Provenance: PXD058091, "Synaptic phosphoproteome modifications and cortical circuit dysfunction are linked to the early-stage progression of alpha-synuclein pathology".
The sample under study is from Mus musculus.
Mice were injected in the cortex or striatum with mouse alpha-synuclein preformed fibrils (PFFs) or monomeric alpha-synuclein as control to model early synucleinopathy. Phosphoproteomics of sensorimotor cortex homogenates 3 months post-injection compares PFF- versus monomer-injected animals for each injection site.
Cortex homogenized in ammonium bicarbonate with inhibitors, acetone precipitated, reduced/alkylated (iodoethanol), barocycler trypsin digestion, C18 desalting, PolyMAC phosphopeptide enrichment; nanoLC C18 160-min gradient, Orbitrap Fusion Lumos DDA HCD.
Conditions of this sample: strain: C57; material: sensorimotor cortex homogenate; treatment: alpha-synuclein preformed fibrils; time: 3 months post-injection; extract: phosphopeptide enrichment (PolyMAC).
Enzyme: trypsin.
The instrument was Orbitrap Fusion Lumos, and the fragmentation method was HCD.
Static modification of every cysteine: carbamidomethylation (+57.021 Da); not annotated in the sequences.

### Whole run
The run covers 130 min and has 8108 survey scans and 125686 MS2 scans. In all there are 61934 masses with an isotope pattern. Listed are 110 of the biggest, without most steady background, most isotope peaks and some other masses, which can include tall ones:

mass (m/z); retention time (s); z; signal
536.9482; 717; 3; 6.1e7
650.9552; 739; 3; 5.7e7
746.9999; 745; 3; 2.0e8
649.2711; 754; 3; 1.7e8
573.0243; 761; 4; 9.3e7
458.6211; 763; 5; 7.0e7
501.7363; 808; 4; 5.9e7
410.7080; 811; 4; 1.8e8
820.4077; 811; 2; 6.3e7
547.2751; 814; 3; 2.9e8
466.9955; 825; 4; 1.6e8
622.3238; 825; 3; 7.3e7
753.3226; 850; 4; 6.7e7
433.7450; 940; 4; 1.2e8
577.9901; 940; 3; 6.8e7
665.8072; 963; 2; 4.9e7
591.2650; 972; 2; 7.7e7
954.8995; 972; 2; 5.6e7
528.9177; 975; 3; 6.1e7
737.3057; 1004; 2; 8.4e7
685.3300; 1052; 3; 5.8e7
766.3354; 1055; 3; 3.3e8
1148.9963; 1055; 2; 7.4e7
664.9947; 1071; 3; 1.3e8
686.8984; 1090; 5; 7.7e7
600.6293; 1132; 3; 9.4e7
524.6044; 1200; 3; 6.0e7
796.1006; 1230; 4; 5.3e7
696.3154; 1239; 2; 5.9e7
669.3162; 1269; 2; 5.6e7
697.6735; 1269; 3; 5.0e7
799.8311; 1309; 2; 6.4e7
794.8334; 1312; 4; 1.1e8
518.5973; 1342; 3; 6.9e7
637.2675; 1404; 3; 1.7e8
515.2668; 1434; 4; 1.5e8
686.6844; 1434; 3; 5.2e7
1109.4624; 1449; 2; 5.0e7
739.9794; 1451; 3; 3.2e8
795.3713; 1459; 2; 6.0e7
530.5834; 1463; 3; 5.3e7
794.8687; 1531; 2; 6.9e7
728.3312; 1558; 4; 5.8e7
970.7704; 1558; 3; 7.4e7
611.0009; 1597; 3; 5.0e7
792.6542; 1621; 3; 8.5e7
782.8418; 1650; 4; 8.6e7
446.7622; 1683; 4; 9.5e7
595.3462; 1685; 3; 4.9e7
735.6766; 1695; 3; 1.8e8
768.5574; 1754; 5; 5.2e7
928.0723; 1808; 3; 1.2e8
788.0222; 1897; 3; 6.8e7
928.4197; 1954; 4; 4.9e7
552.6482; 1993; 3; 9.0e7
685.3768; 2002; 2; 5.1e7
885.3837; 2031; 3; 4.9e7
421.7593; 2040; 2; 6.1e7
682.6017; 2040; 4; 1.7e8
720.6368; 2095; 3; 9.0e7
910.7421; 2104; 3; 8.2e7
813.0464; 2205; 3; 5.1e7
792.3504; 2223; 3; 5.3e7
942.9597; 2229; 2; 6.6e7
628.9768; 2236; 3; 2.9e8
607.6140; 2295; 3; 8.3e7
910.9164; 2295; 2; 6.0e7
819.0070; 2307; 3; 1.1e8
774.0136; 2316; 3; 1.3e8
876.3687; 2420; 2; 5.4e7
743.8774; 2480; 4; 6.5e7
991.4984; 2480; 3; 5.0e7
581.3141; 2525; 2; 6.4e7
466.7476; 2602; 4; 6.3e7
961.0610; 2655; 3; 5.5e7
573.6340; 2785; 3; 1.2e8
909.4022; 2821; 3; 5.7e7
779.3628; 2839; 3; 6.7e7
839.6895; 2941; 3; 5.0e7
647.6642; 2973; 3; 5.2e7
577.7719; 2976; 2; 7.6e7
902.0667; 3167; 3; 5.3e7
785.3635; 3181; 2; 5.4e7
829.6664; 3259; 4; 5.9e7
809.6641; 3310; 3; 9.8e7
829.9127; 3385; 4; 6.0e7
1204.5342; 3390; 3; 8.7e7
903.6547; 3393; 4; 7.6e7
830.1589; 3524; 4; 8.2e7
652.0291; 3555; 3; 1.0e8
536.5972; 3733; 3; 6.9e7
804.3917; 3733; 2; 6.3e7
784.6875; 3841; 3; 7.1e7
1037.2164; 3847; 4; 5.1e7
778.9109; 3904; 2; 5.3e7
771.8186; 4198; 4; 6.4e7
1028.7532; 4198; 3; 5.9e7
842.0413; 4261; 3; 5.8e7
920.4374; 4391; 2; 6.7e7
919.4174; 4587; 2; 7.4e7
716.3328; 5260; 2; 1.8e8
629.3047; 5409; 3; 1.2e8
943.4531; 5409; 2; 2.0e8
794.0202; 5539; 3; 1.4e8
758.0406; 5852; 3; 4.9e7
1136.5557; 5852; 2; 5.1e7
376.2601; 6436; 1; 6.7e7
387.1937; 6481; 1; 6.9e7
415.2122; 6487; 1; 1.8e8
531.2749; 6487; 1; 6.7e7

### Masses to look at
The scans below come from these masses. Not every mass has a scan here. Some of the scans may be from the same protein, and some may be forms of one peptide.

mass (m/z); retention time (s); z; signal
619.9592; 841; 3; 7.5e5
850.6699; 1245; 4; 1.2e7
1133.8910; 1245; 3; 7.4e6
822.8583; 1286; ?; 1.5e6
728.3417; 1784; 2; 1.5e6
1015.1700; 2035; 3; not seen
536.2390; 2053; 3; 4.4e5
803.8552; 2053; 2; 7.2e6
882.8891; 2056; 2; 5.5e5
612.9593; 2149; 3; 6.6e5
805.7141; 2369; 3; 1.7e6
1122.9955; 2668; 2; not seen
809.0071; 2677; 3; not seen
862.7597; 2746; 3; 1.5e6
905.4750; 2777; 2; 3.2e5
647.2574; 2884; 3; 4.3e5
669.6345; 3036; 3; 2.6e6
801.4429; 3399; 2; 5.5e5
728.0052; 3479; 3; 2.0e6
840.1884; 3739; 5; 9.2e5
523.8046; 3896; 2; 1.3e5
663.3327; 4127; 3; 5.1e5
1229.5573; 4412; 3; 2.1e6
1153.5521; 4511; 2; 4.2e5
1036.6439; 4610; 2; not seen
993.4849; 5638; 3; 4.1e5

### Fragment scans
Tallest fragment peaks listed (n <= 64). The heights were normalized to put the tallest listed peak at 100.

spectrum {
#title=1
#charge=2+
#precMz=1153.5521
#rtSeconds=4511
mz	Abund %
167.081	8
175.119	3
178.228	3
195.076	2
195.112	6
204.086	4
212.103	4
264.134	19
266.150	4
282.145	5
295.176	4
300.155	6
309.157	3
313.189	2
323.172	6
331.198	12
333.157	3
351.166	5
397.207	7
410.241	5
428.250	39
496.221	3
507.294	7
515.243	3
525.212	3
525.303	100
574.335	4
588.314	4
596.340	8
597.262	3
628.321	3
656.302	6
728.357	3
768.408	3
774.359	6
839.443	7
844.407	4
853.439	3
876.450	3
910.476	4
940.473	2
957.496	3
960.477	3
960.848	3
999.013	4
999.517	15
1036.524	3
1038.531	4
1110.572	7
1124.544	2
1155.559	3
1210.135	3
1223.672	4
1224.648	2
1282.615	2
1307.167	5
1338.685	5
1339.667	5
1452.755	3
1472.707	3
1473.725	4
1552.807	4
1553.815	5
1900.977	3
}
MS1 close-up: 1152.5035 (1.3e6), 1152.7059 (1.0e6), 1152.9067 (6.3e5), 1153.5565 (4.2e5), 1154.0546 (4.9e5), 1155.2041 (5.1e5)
Proposed peptide: AAS(+79.97)PPSYTLDLGESQLAPPPSK [95%]
From: Striatin-interacting proteins 2 (Strip2, Q8C9H6)
Interpreted peaks: y5 525.303, y4 428.250, int. PPS-H2O 264.134, y3 331.198, y6 596.340, y5-H2O 507.294, y11 1110.572, int. LGE 300.155, b7-H3PO4 656.302, int. PP 195.112, y15 iso1 1553.815, y13 1338.685, int. PPS 282.145, y4-H2O 410.241, int. APP 266.150, b3-H3PO4 212.103, y12 1223.672, y15 1552.807, y19²⁺ 999.013, y15-NH3²⁺ 768.408, b4-H3PO4 309.157, b12-H3PO4 1155.559, y10-NH3 1036.524, y3-H2O 313.189

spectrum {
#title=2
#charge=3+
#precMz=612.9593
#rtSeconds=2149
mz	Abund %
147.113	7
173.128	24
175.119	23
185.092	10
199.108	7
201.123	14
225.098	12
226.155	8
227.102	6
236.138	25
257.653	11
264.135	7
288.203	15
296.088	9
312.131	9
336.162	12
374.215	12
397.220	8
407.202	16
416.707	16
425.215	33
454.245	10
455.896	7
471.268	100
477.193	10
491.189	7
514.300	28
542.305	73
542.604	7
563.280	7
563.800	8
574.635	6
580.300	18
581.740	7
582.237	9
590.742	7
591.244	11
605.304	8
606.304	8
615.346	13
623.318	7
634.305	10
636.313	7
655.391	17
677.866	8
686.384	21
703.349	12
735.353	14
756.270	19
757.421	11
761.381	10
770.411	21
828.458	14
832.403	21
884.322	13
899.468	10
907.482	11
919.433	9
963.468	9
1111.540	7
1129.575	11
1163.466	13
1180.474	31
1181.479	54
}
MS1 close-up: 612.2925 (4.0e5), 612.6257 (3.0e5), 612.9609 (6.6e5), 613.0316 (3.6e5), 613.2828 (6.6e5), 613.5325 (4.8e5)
Proposed peptide: SLS(+79.97)DPKPLSPTAEESAK [80%] or S(+79.97)LSDPKPLSPTAEESAK [15%]
These differ only in where the modification sits.
From: Protein bassoon (Bsn, O88737)
Interpreted peaks for the leading candidate: a2 173.128, y8 832.403, precursor-H3PO4³⁺ 580.300, y8²⁺ 416.707, y7 735.353, b2 201.123, y11 1129.575, b9-H3PO4 907.482, y6 634.305, b9-H3PO4²⁺ 454.245, b15-H3PO4²⁺ 761.381, y9 919.433, y13²⁺ 677.866, y1 147.113

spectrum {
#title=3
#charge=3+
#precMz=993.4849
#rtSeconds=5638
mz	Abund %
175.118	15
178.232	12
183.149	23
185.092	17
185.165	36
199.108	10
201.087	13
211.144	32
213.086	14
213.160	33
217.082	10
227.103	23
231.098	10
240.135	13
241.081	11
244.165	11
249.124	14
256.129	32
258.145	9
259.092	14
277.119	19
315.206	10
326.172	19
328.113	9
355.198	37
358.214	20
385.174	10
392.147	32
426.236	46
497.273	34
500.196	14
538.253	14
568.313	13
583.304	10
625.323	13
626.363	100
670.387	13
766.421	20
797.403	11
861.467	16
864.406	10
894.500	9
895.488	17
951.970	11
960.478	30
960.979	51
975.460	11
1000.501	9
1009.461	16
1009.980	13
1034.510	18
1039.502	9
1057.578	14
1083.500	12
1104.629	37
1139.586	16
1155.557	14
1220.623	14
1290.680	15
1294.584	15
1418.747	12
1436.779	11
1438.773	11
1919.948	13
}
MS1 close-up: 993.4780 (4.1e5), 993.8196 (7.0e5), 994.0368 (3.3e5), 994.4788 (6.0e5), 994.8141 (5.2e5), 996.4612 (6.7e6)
Proposed peptide: VLFEDPLFPATDDSLYYKGT(+79.97)PGPTVR [90%]
From: Calpain-5 (Capn5, O08688)
Interpreted peaks: y6 626.363, y18-H3PO4²⁺ iso1 960.979, int. GPTV 355.198, a2 185.165, b2 213.160, int. FED 392.147, int. GPT 256.129, y18-H3PO4²⁺ 960.478, y8-H3PO4 766.421, int. PLF 358.214, int. DPL 326.172, y18²⁺ 1009.461, y1 175.118, y10-H3PO4 1057.578, y10 1155.557, int. PATDD 500.196, int. LYYK 568.313, y18-H3PO4 1919.948, y9-NH3 975.460, y8 864.406, int. PATD 385.174

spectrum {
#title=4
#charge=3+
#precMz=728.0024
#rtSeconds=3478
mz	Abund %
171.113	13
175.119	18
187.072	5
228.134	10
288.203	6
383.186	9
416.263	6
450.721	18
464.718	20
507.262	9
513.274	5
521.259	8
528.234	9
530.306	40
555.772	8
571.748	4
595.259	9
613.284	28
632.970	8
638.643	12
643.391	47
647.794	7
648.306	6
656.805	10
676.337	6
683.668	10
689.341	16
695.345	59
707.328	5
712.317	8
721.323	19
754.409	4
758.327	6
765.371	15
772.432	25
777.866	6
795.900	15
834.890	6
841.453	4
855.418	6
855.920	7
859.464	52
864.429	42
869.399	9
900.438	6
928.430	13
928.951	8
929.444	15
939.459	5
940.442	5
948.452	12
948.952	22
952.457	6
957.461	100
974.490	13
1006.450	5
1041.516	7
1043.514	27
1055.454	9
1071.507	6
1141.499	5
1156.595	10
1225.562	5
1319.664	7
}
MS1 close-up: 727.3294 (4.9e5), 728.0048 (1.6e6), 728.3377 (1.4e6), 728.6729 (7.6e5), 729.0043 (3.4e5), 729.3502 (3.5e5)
Proposed peptide: GLGEHRDYLS(+79.97)DSELNQLR [99%]
From: Protein bassoon (Bsn, O88737)
Interpreted peaks: y8-NH3 957.461, precursor-H3PO4³⁺ 695.345, y7 859.464, y5 643.391, y14-H3PO4²⁺ 864.429, y4 530.306, b11-H3PO4²⁺ 613.284, y9-H3PO4 1043.514, y6 772.432, b8²⁺ 464.718, b13-H3PO4²⁺ 721.323, y1 175.119, b7 765.371, y13-H3PO4²⁺ 795.900, y8 974.490, b2 171.113, b8 928.430, y10-H3PO4 1156.595, b3 228.134, b12-H3PO4²⁺ 656.805, b7²⁺ 383.186, b9²⁺ 521.259, y15-H3PO4²⁺ 928.951, b10-H3PO4²⁺ 555.772, y11-H3PO4 1319.664, b9 1041.516, y3 416.263, b15-H3PO4²⁺ 834.890, a8 900.438, y2 288.203, y12-NH3²⁺ 758.327, b14-H3PO4²⁺ 777.866, y16²⁺ 1006.450, y9 1141.499, int. GE 187.072, y4-NH3 513.274, b11-H3PO4 1225.562, y7-H2O 841.453

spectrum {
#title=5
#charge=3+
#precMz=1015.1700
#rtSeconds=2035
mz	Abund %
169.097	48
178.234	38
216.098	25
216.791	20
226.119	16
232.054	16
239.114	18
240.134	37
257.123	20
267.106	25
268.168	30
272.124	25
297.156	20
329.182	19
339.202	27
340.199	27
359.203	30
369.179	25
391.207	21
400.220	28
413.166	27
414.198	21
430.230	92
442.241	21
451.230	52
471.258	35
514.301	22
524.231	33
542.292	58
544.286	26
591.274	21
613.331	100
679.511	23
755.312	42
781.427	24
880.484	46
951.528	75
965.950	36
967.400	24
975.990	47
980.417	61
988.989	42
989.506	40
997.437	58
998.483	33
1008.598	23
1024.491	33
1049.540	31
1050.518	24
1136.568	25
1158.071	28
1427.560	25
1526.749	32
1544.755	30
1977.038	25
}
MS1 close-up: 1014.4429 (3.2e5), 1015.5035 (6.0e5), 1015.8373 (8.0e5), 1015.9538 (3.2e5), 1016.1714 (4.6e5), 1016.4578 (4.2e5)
Proposed peptide: KAEAAAAPAVAPGPAQPGHVSPTPATTS(+79.97)PGEK [60%] or KAEAAAAPAVAPGPAQPGHVSPTPATT(+79.97)SPGEK [10%] or KAEAAAAPAVAPGPAQPGHVS(+79.97)PTPATTSPGEK [10%] or KAEAAAAPAVAPGPAQPGHVSPTPAT(+79.97)TSPGEK [5%]
These differ only in where the modification sits.
From: Numb-like protein (Numbl, O08919)
Interpreted peaks for the leading candidate: b7 613.331, y4 430.230, b11 951.528, b6 542.292, int. PGPAQ 451.230, b10 880.484, int. AAP 240.134, b5 471.258, int. PAV 268.168, y16-H3PO4 1544.755, b4 400.220, int. APAV 339.202, int. AEA 272.124, b9 781.427, y9 967.400, a6 514.301, b9²⁺ 391.207, int. PAQ 297.156, b3 329.182, int. APG 226.119

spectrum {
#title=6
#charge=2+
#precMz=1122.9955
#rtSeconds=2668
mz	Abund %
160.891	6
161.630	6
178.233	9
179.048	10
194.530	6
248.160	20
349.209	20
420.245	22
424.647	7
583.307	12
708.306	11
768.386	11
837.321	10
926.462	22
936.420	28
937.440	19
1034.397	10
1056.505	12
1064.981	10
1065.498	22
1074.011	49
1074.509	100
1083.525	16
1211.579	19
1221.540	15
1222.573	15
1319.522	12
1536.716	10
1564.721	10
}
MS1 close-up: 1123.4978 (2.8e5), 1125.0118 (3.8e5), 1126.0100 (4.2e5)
Proposed peptide: YTMSRS(+79.97)LDGEVGTGQYATTK [45%] or YTMS(+79.97)RSLDGEVGTGQYATTK [30%] or YT(+79.97)MSRSLDGEVGTGQYATTK [15%]
These differ only in where the modification sits.
From: a variant or close relative of Band 4.1-like protein 3 (Epb41l3, Q9WV92)
Interpreted peaks for the leading candidate: precursor-H3PO4²⁺ iso1 1074.509, precursor-H3PO4²⁺ 1074.011, b8-H3PO4 936.420, y9 926.462, y4 420.245, y2 248.160, y3 349.209, y12 1211.579, b11-H3PO4 1221.540, y5 583.307, b11 1319.522, b6-H3PO4 708.306, y7 768.386, b8 1034.397, b15-H3PO4 1564.721

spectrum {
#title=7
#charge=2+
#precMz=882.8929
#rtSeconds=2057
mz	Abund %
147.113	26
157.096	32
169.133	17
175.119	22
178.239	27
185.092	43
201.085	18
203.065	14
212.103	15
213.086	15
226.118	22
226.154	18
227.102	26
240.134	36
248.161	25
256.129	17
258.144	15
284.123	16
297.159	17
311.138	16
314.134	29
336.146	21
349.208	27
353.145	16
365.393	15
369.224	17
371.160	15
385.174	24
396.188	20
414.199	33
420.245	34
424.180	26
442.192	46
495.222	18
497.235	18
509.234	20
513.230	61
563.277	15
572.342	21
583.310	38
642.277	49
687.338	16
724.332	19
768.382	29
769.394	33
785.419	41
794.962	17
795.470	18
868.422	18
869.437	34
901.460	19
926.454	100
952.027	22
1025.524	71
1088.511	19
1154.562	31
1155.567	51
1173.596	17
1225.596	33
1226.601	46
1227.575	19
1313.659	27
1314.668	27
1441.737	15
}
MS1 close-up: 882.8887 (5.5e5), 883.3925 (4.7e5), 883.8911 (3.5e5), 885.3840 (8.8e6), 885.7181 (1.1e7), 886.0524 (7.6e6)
Proposed peptide: DSVS(+79.97)AAEVGTGQYATTK [95%]
From: Band 4.1-like protein 3 (Epb41l3, Q9WV92)
Interpreted peaks: y9 926.454, y10 1025.524, b6-H3PO4 513.230, b7-H3PO4 642.277, y12 iso1 1226.601, b5-H3PO4 442.192, y5 583.310, int. VGT-H2O 240.134, y8 869.437, y4 420.245, y12 1225.596, y11 1154.562, y7 768.382, y3 349.208, y1 147.113, y2 248.161, b3-H2O 284.123, b4-H3PO4 371.160, int. VGT 258.144, b2 203.065

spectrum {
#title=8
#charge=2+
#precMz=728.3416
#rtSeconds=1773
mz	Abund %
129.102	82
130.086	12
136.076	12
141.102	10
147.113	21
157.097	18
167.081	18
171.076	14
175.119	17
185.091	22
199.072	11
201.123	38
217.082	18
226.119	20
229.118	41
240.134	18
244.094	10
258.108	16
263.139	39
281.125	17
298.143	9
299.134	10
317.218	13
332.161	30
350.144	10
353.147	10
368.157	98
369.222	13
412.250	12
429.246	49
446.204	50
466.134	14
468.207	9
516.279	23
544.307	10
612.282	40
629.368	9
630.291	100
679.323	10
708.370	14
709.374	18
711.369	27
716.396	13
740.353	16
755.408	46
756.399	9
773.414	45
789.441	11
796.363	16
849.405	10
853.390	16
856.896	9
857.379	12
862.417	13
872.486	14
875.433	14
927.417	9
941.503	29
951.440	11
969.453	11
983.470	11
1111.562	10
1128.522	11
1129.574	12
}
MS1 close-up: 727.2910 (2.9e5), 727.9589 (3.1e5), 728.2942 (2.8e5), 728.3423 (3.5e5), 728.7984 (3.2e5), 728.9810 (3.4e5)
Proposed peptide: VESTS(+79.97)VGSISPGGAK [75%] or VES(+79.97)TSVGSISPGGAK [20%] or VEST(+79.97)SVGSISPGGAK [5%]
These differ only in where the modification sits.
From: Band 4.1-like protein 3 (Epb41l3, Q9WV92)
Interpreted peaks for the leading candidate: y1-H2O 129.102, y5 429.246, y9-H2O 755.408, y9 773.414, b2 229.118, a2 201.123, y11-H3PO4 941.503, y6 516.279, y1 147.113, y10 872.486, y8 716.396, y13-H3PO4 1129.574, y1-NH3 130.086, int. SPGG 299.134, b3-H2O 298.143, y9-NH3 756.399, y7 629.368

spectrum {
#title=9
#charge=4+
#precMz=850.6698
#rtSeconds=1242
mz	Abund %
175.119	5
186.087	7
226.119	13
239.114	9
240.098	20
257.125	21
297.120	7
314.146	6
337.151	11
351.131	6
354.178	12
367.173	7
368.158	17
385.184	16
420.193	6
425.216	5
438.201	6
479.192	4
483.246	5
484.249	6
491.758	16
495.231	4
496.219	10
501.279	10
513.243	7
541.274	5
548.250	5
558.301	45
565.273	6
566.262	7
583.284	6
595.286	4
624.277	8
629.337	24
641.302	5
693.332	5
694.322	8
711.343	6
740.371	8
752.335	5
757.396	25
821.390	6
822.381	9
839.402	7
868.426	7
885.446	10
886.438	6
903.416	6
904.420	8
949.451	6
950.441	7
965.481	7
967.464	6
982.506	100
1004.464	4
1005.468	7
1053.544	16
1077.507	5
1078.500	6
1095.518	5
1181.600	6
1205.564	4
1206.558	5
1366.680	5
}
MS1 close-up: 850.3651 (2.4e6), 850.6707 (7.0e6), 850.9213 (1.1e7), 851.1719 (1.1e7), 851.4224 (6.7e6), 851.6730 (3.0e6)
Proposed peptide: QPQTQQQQQQQQQQQGLGQQAPQQAPSQAR [99%]
From: Protein bassoon (Bsn, O88737)
Interpreted peaks: y9 982.506, y5 558.301, y7 757.396, y6 629.337, int. QQ 257.125, int. QQQ 385.184, y10 1053.544, y9²⁺ 491.758, b2 226.119, b3 354.178, b3-NH3 337.151, y8 885.446, b7-NH3 822.381, b6-NH3 694.322, y7-NH3 740.371, b5-NH3 566.262, int. QQQQ 513.243, b7 839.402, int. QG 186.087, y8-NH3 868.426, b8-NH3 950.441, y9-NH3 965.481, b5 583.284, b4-NH3 438.201, b6 711.343, b8 967.464, b7-H2O 821.390, b9-NH3 1078.500, b8-H2O 949.451, int. QQG 314.146, y11 1181.600, b5-H2O 565.273, b6-H2O 693.332, b10-NH3 1206.558, b9 1095.518, y1 175.119, int. QQAP 425.216, y9-NH3²⁺ 483.246, b9-H2O 1077.507, y5-NH3 541.274, y13 1366.680, b10-H2O 1205.564

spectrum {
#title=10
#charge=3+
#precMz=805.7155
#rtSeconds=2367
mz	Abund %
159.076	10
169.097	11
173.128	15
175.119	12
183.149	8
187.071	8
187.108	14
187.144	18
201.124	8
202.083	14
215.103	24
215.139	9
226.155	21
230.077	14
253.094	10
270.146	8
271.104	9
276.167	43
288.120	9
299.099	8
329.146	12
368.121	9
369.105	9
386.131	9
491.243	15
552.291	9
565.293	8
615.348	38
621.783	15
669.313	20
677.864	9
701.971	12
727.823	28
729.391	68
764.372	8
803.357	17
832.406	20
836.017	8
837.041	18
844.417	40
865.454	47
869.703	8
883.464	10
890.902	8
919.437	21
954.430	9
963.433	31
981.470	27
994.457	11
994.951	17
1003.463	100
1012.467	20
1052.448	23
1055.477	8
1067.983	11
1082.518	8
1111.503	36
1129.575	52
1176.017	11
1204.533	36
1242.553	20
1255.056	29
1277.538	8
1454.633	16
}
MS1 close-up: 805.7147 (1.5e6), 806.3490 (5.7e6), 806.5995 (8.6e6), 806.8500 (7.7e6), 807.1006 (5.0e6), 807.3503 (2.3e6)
Proposed peptide: TLQRS(+79.97)LS(+79.97)DPKPLSPTAEESAK [50%] or T(+79.97)LQRSLS(+79.97)DPKPLSPTAEESAK [30%] or T(+79.97)LQRS(+79.97)LSDPKPLSPTAEESAK [10%]
These differ only in where the modification sits.
From: Protein bassoon (Bsn, O88737)
Interpreted peaks for the leading candidate: y11 1129.575, b8-H3PO4 963.433, y9 919.437, y8 832.406, a2 187.144, y13²⁺ 677.864, b2 215.139, y11²⁺ 565.293, y2-NH3 201.124

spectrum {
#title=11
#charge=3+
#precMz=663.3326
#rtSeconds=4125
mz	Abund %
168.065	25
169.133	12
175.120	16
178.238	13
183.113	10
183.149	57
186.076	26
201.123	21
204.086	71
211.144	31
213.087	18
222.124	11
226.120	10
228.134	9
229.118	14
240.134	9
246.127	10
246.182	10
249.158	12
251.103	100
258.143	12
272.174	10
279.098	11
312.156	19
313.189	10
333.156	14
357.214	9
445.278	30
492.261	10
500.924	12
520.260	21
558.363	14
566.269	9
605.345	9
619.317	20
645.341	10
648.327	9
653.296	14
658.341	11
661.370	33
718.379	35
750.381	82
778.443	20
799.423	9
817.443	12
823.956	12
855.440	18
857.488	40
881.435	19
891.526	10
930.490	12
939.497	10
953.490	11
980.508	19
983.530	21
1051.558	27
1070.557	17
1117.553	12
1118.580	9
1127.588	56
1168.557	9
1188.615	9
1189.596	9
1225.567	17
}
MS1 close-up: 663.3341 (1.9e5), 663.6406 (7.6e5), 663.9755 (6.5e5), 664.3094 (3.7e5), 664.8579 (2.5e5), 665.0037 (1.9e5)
Proposed peptide: DYPLPDVAHVTM(+15.99)LSASQK [90%]
From: Cytochrome c oxidase subunit 4 isoform 1, mitochondrial (Cox4i1, P19783)
Interpreted peaks: a2 251.103, y14²⁺ 750.381, y14-CH4SO²⁺ 718.379, int. PDVAHV 619.317, y8 881.435, int. PDV 312.156, y9 980.508, y16²⁺ 855.440, y2-NH3 258.143, y10 1117.553, y8-CH4SO 817.443, b2 279.098, y11 1188.615

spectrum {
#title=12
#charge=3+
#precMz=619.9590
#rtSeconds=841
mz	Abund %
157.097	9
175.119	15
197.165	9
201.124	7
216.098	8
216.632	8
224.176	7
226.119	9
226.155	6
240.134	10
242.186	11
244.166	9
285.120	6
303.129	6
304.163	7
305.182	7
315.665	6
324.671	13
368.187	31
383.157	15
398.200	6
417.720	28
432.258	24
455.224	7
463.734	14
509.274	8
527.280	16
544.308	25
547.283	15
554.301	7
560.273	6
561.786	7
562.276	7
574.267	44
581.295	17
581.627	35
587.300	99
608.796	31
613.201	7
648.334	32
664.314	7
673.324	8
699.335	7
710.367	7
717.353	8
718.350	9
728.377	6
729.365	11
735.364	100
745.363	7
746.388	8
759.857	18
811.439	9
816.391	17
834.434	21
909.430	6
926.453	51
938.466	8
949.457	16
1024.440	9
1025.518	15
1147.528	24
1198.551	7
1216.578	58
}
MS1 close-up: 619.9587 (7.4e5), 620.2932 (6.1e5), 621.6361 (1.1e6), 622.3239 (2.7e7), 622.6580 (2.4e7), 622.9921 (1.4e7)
Proposed peptide: KLSSQPS(+79.97)TDVSTDKER [70%] or KLSSQPST(+79.97)DVSTDKER [30%]
These differ only in where the modification sits.
From: Biorientation of chromosomes in cell division protein 1-like 1 (Bod1l, E9Q6J5)
Interpreted peaks for the leading candidate: y6 735.364, precursor-H3PO4³⁺ 587.300, y11-H3PO4 1216.578, b9-H3PO4 926.453, y5 648.334, y11-H3PO4²⁺ 608.796, y6²⁺ 368.187, y7²⁺ 417.720, b5 544.308, y3 432.258, y7 834.434, y14-H3PO4²⁺ 759.857, y15-H3PO4²⁺ 816.391, b5-NH3 527.280, y8 949.457, y1 175.119, y4 547.283, b10-H3PO4 1025.518, b9-H3PO4²⁺ 463.734, y5²⁺ 324.671, b2 242.186, b8-H3PO4 811.439, b9 1024.440, y6-NH3 718.350, int. QP 226.119, y3²⁺ 216.632, int. SQ 216.098, y6-H2O 717.353, int. LS 201.124, y2 304.163, b2-H2O 224.176, int. SSQ 303.129, y10-H3PO4²⁺ 560.273, int. SSQ-H2O 285.120, y5-H2O²⁺ 315.665

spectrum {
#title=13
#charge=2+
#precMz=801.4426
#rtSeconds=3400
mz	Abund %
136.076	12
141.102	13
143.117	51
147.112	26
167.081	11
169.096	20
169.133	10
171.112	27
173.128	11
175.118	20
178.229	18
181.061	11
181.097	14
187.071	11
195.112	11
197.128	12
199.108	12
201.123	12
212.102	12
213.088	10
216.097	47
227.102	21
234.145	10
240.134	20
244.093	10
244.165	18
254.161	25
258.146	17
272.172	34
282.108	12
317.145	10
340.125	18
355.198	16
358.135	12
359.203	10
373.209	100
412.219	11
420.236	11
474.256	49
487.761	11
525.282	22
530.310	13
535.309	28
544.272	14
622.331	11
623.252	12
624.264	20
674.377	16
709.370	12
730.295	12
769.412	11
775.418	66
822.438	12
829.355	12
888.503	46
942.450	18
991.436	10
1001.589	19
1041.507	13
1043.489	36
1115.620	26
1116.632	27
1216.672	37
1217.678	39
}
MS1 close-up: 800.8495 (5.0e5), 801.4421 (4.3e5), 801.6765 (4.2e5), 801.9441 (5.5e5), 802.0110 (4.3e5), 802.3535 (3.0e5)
Proposed peptide: GISQTNLITTVTPEK [99%]
From: Band 4.1-like protein 3 (Epb41l3, Q9WV92)
Interpreted peaks: y3 373.209, y7 775.418, a2 143.117, y4 474.256, y8 888.503, y11 iso1 1217.678, y11 1216.672, y10 iso1 1116.632, b2 171.112, y1 147.112, y10 1115.620, b3-H2O 240.134, y9 1001.589, b3 258.146, y6 674.377, y3-H2O 355.198, int. SQT 317.145

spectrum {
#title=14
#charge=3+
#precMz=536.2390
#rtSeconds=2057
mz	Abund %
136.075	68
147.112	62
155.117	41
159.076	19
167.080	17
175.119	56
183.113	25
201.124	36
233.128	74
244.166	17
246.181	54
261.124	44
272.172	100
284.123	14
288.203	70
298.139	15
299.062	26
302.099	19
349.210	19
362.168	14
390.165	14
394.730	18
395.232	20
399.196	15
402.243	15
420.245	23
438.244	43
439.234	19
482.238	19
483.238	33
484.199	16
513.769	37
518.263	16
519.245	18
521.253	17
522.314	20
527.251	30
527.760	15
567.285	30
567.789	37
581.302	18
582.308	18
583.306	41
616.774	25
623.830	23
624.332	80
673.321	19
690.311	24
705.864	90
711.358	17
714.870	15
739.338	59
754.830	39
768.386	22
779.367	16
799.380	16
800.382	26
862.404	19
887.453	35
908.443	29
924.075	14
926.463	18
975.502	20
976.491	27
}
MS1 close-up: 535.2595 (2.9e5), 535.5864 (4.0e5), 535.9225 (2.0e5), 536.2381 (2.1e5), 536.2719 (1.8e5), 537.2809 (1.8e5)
Proposed peptide: S(+79.97)LDGEVGTGQYATTK [85%] or SLDGEVGT(+79.97)GQYATTK [15%]
These differ only in where the modification sits.
From: a variant or close relative of Band 4.1-like protein 3 (Epb41l3, Q9WV92)
Interpreted peaks for the leading candidate: imm Y 136.075, y1 147.112, y5 583.306, y9-H2O 908.443, b2-H3PO4 183.113, y4 420.245, y7 768.386, y3 349.210, y9 926.463, y6 711.358, b5-H3PO4 484.199, b3-H3PO4 298.139

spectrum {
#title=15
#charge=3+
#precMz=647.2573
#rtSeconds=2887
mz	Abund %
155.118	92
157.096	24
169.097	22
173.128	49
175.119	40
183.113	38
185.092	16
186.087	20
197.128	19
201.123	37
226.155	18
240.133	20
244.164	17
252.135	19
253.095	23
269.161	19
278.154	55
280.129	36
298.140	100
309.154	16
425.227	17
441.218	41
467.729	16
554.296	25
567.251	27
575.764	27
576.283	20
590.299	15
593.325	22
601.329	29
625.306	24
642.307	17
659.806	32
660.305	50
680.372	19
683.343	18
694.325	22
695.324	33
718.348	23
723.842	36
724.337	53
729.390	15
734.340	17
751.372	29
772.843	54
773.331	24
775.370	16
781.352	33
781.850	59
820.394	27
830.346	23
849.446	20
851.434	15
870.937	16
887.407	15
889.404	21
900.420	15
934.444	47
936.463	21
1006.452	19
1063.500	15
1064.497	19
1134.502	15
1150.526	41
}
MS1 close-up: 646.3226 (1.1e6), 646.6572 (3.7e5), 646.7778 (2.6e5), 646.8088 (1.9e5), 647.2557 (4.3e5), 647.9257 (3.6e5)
Proposed peptide: S(+79.97)LDGAS(+79.97)VSENHEIYMK [99%]
From: Band 4.1-like protein 3 (Epb41l3, Q9WV92)
Interpreted peaks: b3-H3PO4 298.140, y14-H3PO4²⁺ iso1 781.850, y2 278.154, y11-H3PO4²⁺ iso1 660.305, y7 934.444, y9 1150.526, y3 441.218, b2-H3PO4 183.113, y13-H3PO4²⁺ 723.842, y12-H3PO4²⁺ 695.324, y14-H3PO4²⁺ 781.352, y11-H3PO4²⁺ 659.806, y9-NH3²⁺ 567.251, y9²⁺ 575.764, y6 820.394, y4 554.296, y10²⁺ 625.306, y14²⁺ 830.346, a2 253.095, y8 iso1 1064.497, y5 683.343, y7²⁺ 467.729, y8 1063.500

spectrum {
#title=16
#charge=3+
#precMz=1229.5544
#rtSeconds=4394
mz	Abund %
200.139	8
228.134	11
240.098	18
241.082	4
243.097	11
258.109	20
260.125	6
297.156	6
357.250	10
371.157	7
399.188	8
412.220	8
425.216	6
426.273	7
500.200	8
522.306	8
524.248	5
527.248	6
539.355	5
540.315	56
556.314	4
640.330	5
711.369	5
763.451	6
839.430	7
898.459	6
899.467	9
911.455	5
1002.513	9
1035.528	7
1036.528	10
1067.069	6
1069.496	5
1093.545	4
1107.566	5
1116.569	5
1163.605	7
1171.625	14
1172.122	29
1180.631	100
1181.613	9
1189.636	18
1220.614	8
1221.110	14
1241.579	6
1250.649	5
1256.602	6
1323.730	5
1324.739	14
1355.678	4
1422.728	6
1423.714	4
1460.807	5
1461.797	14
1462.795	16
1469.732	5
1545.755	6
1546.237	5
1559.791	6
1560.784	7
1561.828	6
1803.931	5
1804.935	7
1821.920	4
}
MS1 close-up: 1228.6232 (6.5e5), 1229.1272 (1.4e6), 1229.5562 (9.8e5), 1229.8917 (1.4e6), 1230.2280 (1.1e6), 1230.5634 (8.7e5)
Proposed peptide: (+42.01)-AEQEPTAEQLAQIAAENEEDEHS(+79.97)VNYKPPAQK [55%]
From: Rho GDP-dissociation inhibitor 1 (Arhgdia, Q99PT1), if the peptide is right
Interpreted peaks: y5 540.315, b2 243.097, b4 500.200, b3 371.157, y11-H3PO4 1250.649, y19-H3PO4²⁺ 1069.496

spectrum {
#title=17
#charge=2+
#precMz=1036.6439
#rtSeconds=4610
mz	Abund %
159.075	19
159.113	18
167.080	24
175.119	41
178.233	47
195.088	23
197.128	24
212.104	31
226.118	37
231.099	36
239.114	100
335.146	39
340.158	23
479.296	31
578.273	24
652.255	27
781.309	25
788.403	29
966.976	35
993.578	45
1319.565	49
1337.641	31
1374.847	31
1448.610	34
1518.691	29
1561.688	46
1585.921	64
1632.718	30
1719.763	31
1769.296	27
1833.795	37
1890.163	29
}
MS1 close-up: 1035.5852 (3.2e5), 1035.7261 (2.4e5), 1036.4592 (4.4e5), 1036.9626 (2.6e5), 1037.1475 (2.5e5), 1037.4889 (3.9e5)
Proposed peptide: no peptide assigned

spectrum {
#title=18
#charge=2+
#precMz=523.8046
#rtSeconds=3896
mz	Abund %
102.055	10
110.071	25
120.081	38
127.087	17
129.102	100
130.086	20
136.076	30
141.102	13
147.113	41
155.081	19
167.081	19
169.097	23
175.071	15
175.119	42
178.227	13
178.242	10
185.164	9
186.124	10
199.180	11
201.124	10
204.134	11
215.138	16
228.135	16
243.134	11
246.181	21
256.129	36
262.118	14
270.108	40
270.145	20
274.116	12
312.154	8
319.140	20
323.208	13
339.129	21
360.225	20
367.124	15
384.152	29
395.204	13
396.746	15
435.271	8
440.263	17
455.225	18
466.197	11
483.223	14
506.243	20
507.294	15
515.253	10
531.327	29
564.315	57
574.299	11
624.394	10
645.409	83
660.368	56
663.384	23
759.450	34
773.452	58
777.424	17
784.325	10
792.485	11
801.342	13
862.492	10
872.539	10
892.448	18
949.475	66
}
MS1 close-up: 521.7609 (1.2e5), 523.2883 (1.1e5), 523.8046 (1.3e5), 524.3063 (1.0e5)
Proposed peptide: SSLNPILFR [75%]
From: Dolichyl-diphosphooligosaccharide--protein glycosyltransferase 48 kDa subunit (Ddost, O54734), if the peptide is right
Interpreted peaks: y5 645.409, y1 175.119, imm F 120.081, y6 759.450, y4-NH3 531.327, b3-H2O 270.145, b2 175.071, y5²⁺ 323.208, y7 872.539, y3 435.271

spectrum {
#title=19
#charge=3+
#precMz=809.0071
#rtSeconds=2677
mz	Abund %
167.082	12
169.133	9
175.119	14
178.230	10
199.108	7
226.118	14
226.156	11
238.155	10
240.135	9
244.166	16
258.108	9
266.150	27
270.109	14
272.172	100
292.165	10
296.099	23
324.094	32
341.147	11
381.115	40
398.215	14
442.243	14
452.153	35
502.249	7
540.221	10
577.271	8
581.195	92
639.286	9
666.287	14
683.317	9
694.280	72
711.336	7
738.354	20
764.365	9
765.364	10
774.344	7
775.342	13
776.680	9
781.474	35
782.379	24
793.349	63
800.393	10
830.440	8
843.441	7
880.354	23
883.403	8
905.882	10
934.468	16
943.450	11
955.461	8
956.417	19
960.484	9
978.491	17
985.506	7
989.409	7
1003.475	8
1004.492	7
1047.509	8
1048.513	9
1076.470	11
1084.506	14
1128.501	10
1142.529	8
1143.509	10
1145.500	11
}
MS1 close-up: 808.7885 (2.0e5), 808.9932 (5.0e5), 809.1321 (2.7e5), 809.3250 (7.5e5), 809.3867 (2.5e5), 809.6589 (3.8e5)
Proposed peptide: none found

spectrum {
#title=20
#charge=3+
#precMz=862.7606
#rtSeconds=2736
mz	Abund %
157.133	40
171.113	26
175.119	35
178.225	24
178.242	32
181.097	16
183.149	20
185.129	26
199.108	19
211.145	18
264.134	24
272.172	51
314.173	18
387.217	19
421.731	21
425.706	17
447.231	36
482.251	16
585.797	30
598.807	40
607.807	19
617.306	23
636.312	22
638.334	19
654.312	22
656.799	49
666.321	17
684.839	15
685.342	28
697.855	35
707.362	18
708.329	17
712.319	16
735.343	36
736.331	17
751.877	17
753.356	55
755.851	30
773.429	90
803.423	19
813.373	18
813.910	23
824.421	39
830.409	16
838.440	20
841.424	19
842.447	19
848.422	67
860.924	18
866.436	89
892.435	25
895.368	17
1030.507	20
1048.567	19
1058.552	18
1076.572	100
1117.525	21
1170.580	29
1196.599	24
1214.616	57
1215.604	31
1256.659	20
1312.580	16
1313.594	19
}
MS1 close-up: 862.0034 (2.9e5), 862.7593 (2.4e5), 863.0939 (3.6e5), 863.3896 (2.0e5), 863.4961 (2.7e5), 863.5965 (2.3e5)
Proposed peptide: ALEQSHSLPLPTPSSTS(+79.97)PTKGNTR [98%]
From: Guanine nucleotide exchange factor DBS (Mcf2l, Q64096)
Interpreted peaks: b10 1076.572, y7 773.429, b8 866.436, b8-H2O 848.422, y12-H3PO4 1214.616, b7 753.356, y12²⁺ 656.799, a2 157.133, b7-H2O 735.343, y4 447.231, y1 175.119, y14²⁺ 755.851, int. PT-CO 171.113, b2 185.129, y8-H3PO4²⁺ 421.731, a8 838.440, int. LP-CO 183.149, b12-H2O 1256.659, y7²⁺ 387.217, y12 iso1 1313.594, int. PT 199.108, y12-H3PO4²⁺ 607.807, y8-H3PO4 842.447, b10-H2O 1058.552, y16²⁺ 860.924, int. LP 211.145, b3 314.173, b6 666.321, b7-NH3 736.331, b9²⁺ 482.251, int. PT-H2O 181.097, y12 1312.580

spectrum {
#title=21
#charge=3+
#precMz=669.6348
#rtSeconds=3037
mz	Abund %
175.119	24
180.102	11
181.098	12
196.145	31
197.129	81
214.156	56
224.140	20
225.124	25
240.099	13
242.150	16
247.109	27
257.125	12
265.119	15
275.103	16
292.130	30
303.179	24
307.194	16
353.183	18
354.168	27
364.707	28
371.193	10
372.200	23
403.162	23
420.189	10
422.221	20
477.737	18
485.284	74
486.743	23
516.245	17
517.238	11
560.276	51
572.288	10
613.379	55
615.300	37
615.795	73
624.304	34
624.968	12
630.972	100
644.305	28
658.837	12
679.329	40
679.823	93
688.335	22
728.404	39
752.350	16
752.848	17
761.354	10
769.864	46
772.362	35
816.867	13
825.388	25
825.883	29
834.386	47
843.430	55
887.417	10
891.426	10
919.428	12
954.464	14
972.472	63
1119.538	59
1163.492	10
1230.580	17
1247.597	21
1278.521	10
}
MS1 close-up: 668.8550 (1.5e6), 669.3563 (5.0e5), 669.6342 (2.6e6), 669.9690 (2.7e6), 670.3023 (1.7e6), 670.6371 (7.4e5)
Proposed peptide: QLEYQQFEDDKLS(+79.97)QR [99%]
From: Band 4.1-like protein 3 (Epb41l3, Q9WV92)
Interpreted peaks: y4-H3PO4 485.284, y8-H3PO4 972.472, y9-H3PO4 1119.538, a2 214.156, y5-H3PO4 613.379, y7-H3PO4 843.430, y9-H3PO4²⁺ 560.276, y13-H3PO4²⁺ 834.386, y12-H3PO4²⁺ 769.864, y6-H3PO4 728.404, b6-H2O 772.362, y10-H3PO4²⁺ 624.304, y4²⁺ 292.130, b5-H2O 644.305, y6-H3PO4²⁺ 364.707, b3-NH3 354.168, b2-NH3 225.124, y2 303.179, y1 175.119, y3-H3PO4 372.200, y8-H3PO4²⁺ 486.743, y11-H3PO4²⁺ 688.335, y10-H3PO4 1247.597, b2-H2O 224.140, y7-H3PO4²⁺ 422.221, b3-H2O 353.183, b4-H2O 516.245, b2 242.150, y5-H3PO4²⁺ 307.194, b7-H2O 919.428, int. QQ 257.125, b3 371.193, int. YQQ 420.189, b10-H2O 1278.521, b9-H2O 1163.492

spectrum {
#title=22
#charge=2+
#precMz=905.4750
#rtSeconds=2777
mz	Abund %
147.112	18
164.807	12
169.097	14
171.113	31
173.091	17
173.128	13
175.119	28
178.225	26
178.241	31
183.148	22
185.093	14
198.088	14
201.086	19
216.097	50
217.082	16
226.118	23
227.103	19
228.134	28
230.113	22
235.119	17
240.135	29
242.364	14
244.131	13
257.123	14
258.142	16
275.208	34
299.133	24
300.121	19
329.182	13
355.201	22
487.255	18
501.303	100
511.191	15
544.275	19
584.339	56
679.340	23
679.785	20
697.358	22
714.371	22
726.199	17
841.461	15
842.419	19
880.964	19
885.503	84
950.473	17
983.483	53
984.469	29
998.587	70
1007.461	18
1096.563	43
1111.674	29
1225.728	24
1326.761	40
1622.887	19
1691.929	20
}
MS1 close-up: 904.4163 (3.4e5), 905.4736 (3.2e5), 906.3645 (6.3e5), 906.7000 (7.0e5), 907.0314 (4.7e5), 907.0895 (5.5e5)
Compared with scan 13, the neutral mass is about 208.06 Da heavier. Recurring here: that scan's b2, b3 and y1. Shifted by that mass: that scan's y7 to 983.483 (y8 here), y8 to 1096.563 (y9 here).
Proposed peptide: GISQTNLITTVT(+79.97)PEKK [98%]
From: Band 4.1-like protein 3 (Epb41l3, Q9WV92)
Interpreted peaks: y4 501.303, y8-H3PO4 885.503, y9-H3PO4 998.587, y5-H3PO4 584.339, y8 983.483, int. SQ 216.097, y9 1096.563, y12-H3PO4 1326.761, y2 275.208, b2 171.113, y10-H3PO4 1111.674, b3-H2O 240.135, int. NL 228.134, y11-H3PO4 1225.728, int. PEK 355.201, b7-NH3 697.358, int. QT 230.113, b7 714.371, int. PE 227.103, b5 487.255, y1 147.112, b3 258.142, int. SQ-H2O 198.088, int. ISQ 329.182

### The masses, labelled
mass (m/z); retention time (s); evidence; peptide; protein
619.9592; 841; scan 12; KLSSQPS(+79.97)TDVSTDKER (site uncertain); Bod1l
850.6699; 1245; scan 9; QPQTQQQQQQQQQQQGLGQQAPQQAPSQAR; Bsn
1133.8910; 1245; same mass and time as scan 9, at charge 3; QPQTQQQQQQQQQQQGLGQQAPQQAPSQAR; Bsn
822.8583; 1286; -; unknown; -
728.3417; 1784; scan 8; VESTS(+79.97)VGSISPGGAK (site uncertain); Epb41l3
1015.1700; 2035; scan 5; KAEAAAAPAVAPGPAQPGHVSPTPATTS(+79.97)PGEK (site uncertain); Numbl
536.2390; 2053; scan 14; S(+79.97)LDGEVGTGQYATTK (site uncertain); a variant or close relative of Epb41l3
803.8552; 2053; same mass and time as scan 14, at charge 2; S(+79.97)LDGEVGTGQYATTK (site uncertain); a variant or close relative of Epb41l3
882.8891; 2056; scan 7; DSVS(+79.97)AAEVGTGQYATTK; Epb41l3
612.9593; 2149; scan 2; SLS(+79.97)DPKPLSPTAEESAK (site uncertain); Bsn
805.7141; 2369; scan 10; TLQRS(+79.97)LS(+79.97)DPKPLSPTAEESAK (site uncertain); Bsn
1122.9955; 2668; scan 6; YTMSRS(+79.97)LDGEVGTGQYATTK (site uncertain); a variant or close relative of Epb41l3
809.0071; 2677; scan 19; unknown; -
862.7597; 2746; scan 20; ALEQSHSLPLPTPSSTS(+79.97)PTKGNTR; Mcf2l
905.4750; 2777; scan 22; GISQTNLITTVT(+79.97)PEKK; Epb41l3
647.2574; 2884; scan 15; S(+79.97)LDGAS(+79.97)VSENHEIYMK; Epb41l3
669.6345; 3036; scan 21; QLEYQQFEDDKLS(+79.97)QR; Epb41l3
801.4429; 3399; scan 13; GISQTNLITTVTPEK; Epb41l3
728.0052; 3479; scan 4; GLGEHRDYLS(+79.97)DSELNQLR; Bsn
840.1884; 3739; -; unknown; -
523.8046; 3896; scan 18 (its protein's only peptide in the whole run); SSLNPILFR (uncertain); Ddost, if the peptide is right (rests on one peptide)
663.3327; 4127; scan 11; DYPLPDVAHVTM(+15.99)LSASQK; Cox4i1
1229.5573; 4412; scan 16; (+42.01)-AEQEPTAEQLAQIAAENEEDEHS(+79.97)VNYKPPAQK (uncertain); Arhgdia, if the peptide is right
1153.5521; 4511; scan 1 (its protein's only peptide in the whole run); AAS(+79.97)PPSYTLDLGESQLAPPPSK; Strip2 (rests on one peptide)
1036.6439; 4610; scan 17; unknown; -
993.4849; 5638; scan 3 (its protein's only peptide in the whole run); VLFEDPLFPATDDSLYYKGT(+79.97)PGPTVR; Capn5 (rests on one peptide)

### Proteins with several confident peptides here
- Scans 2, 4, 9 and 10: 4 peptides of Protein bassoon (Bsn, O88737). These scans cover residues 2854-2874, 3013-3030 and 3784-3813 of its 3942 residues.
- Scans 6, 7, 8, 13, 14, 15, 21 and 22: 8 peptides of Band 4.1-like protein 3 (Epb41l3, Q9WV92) or of its close relatives.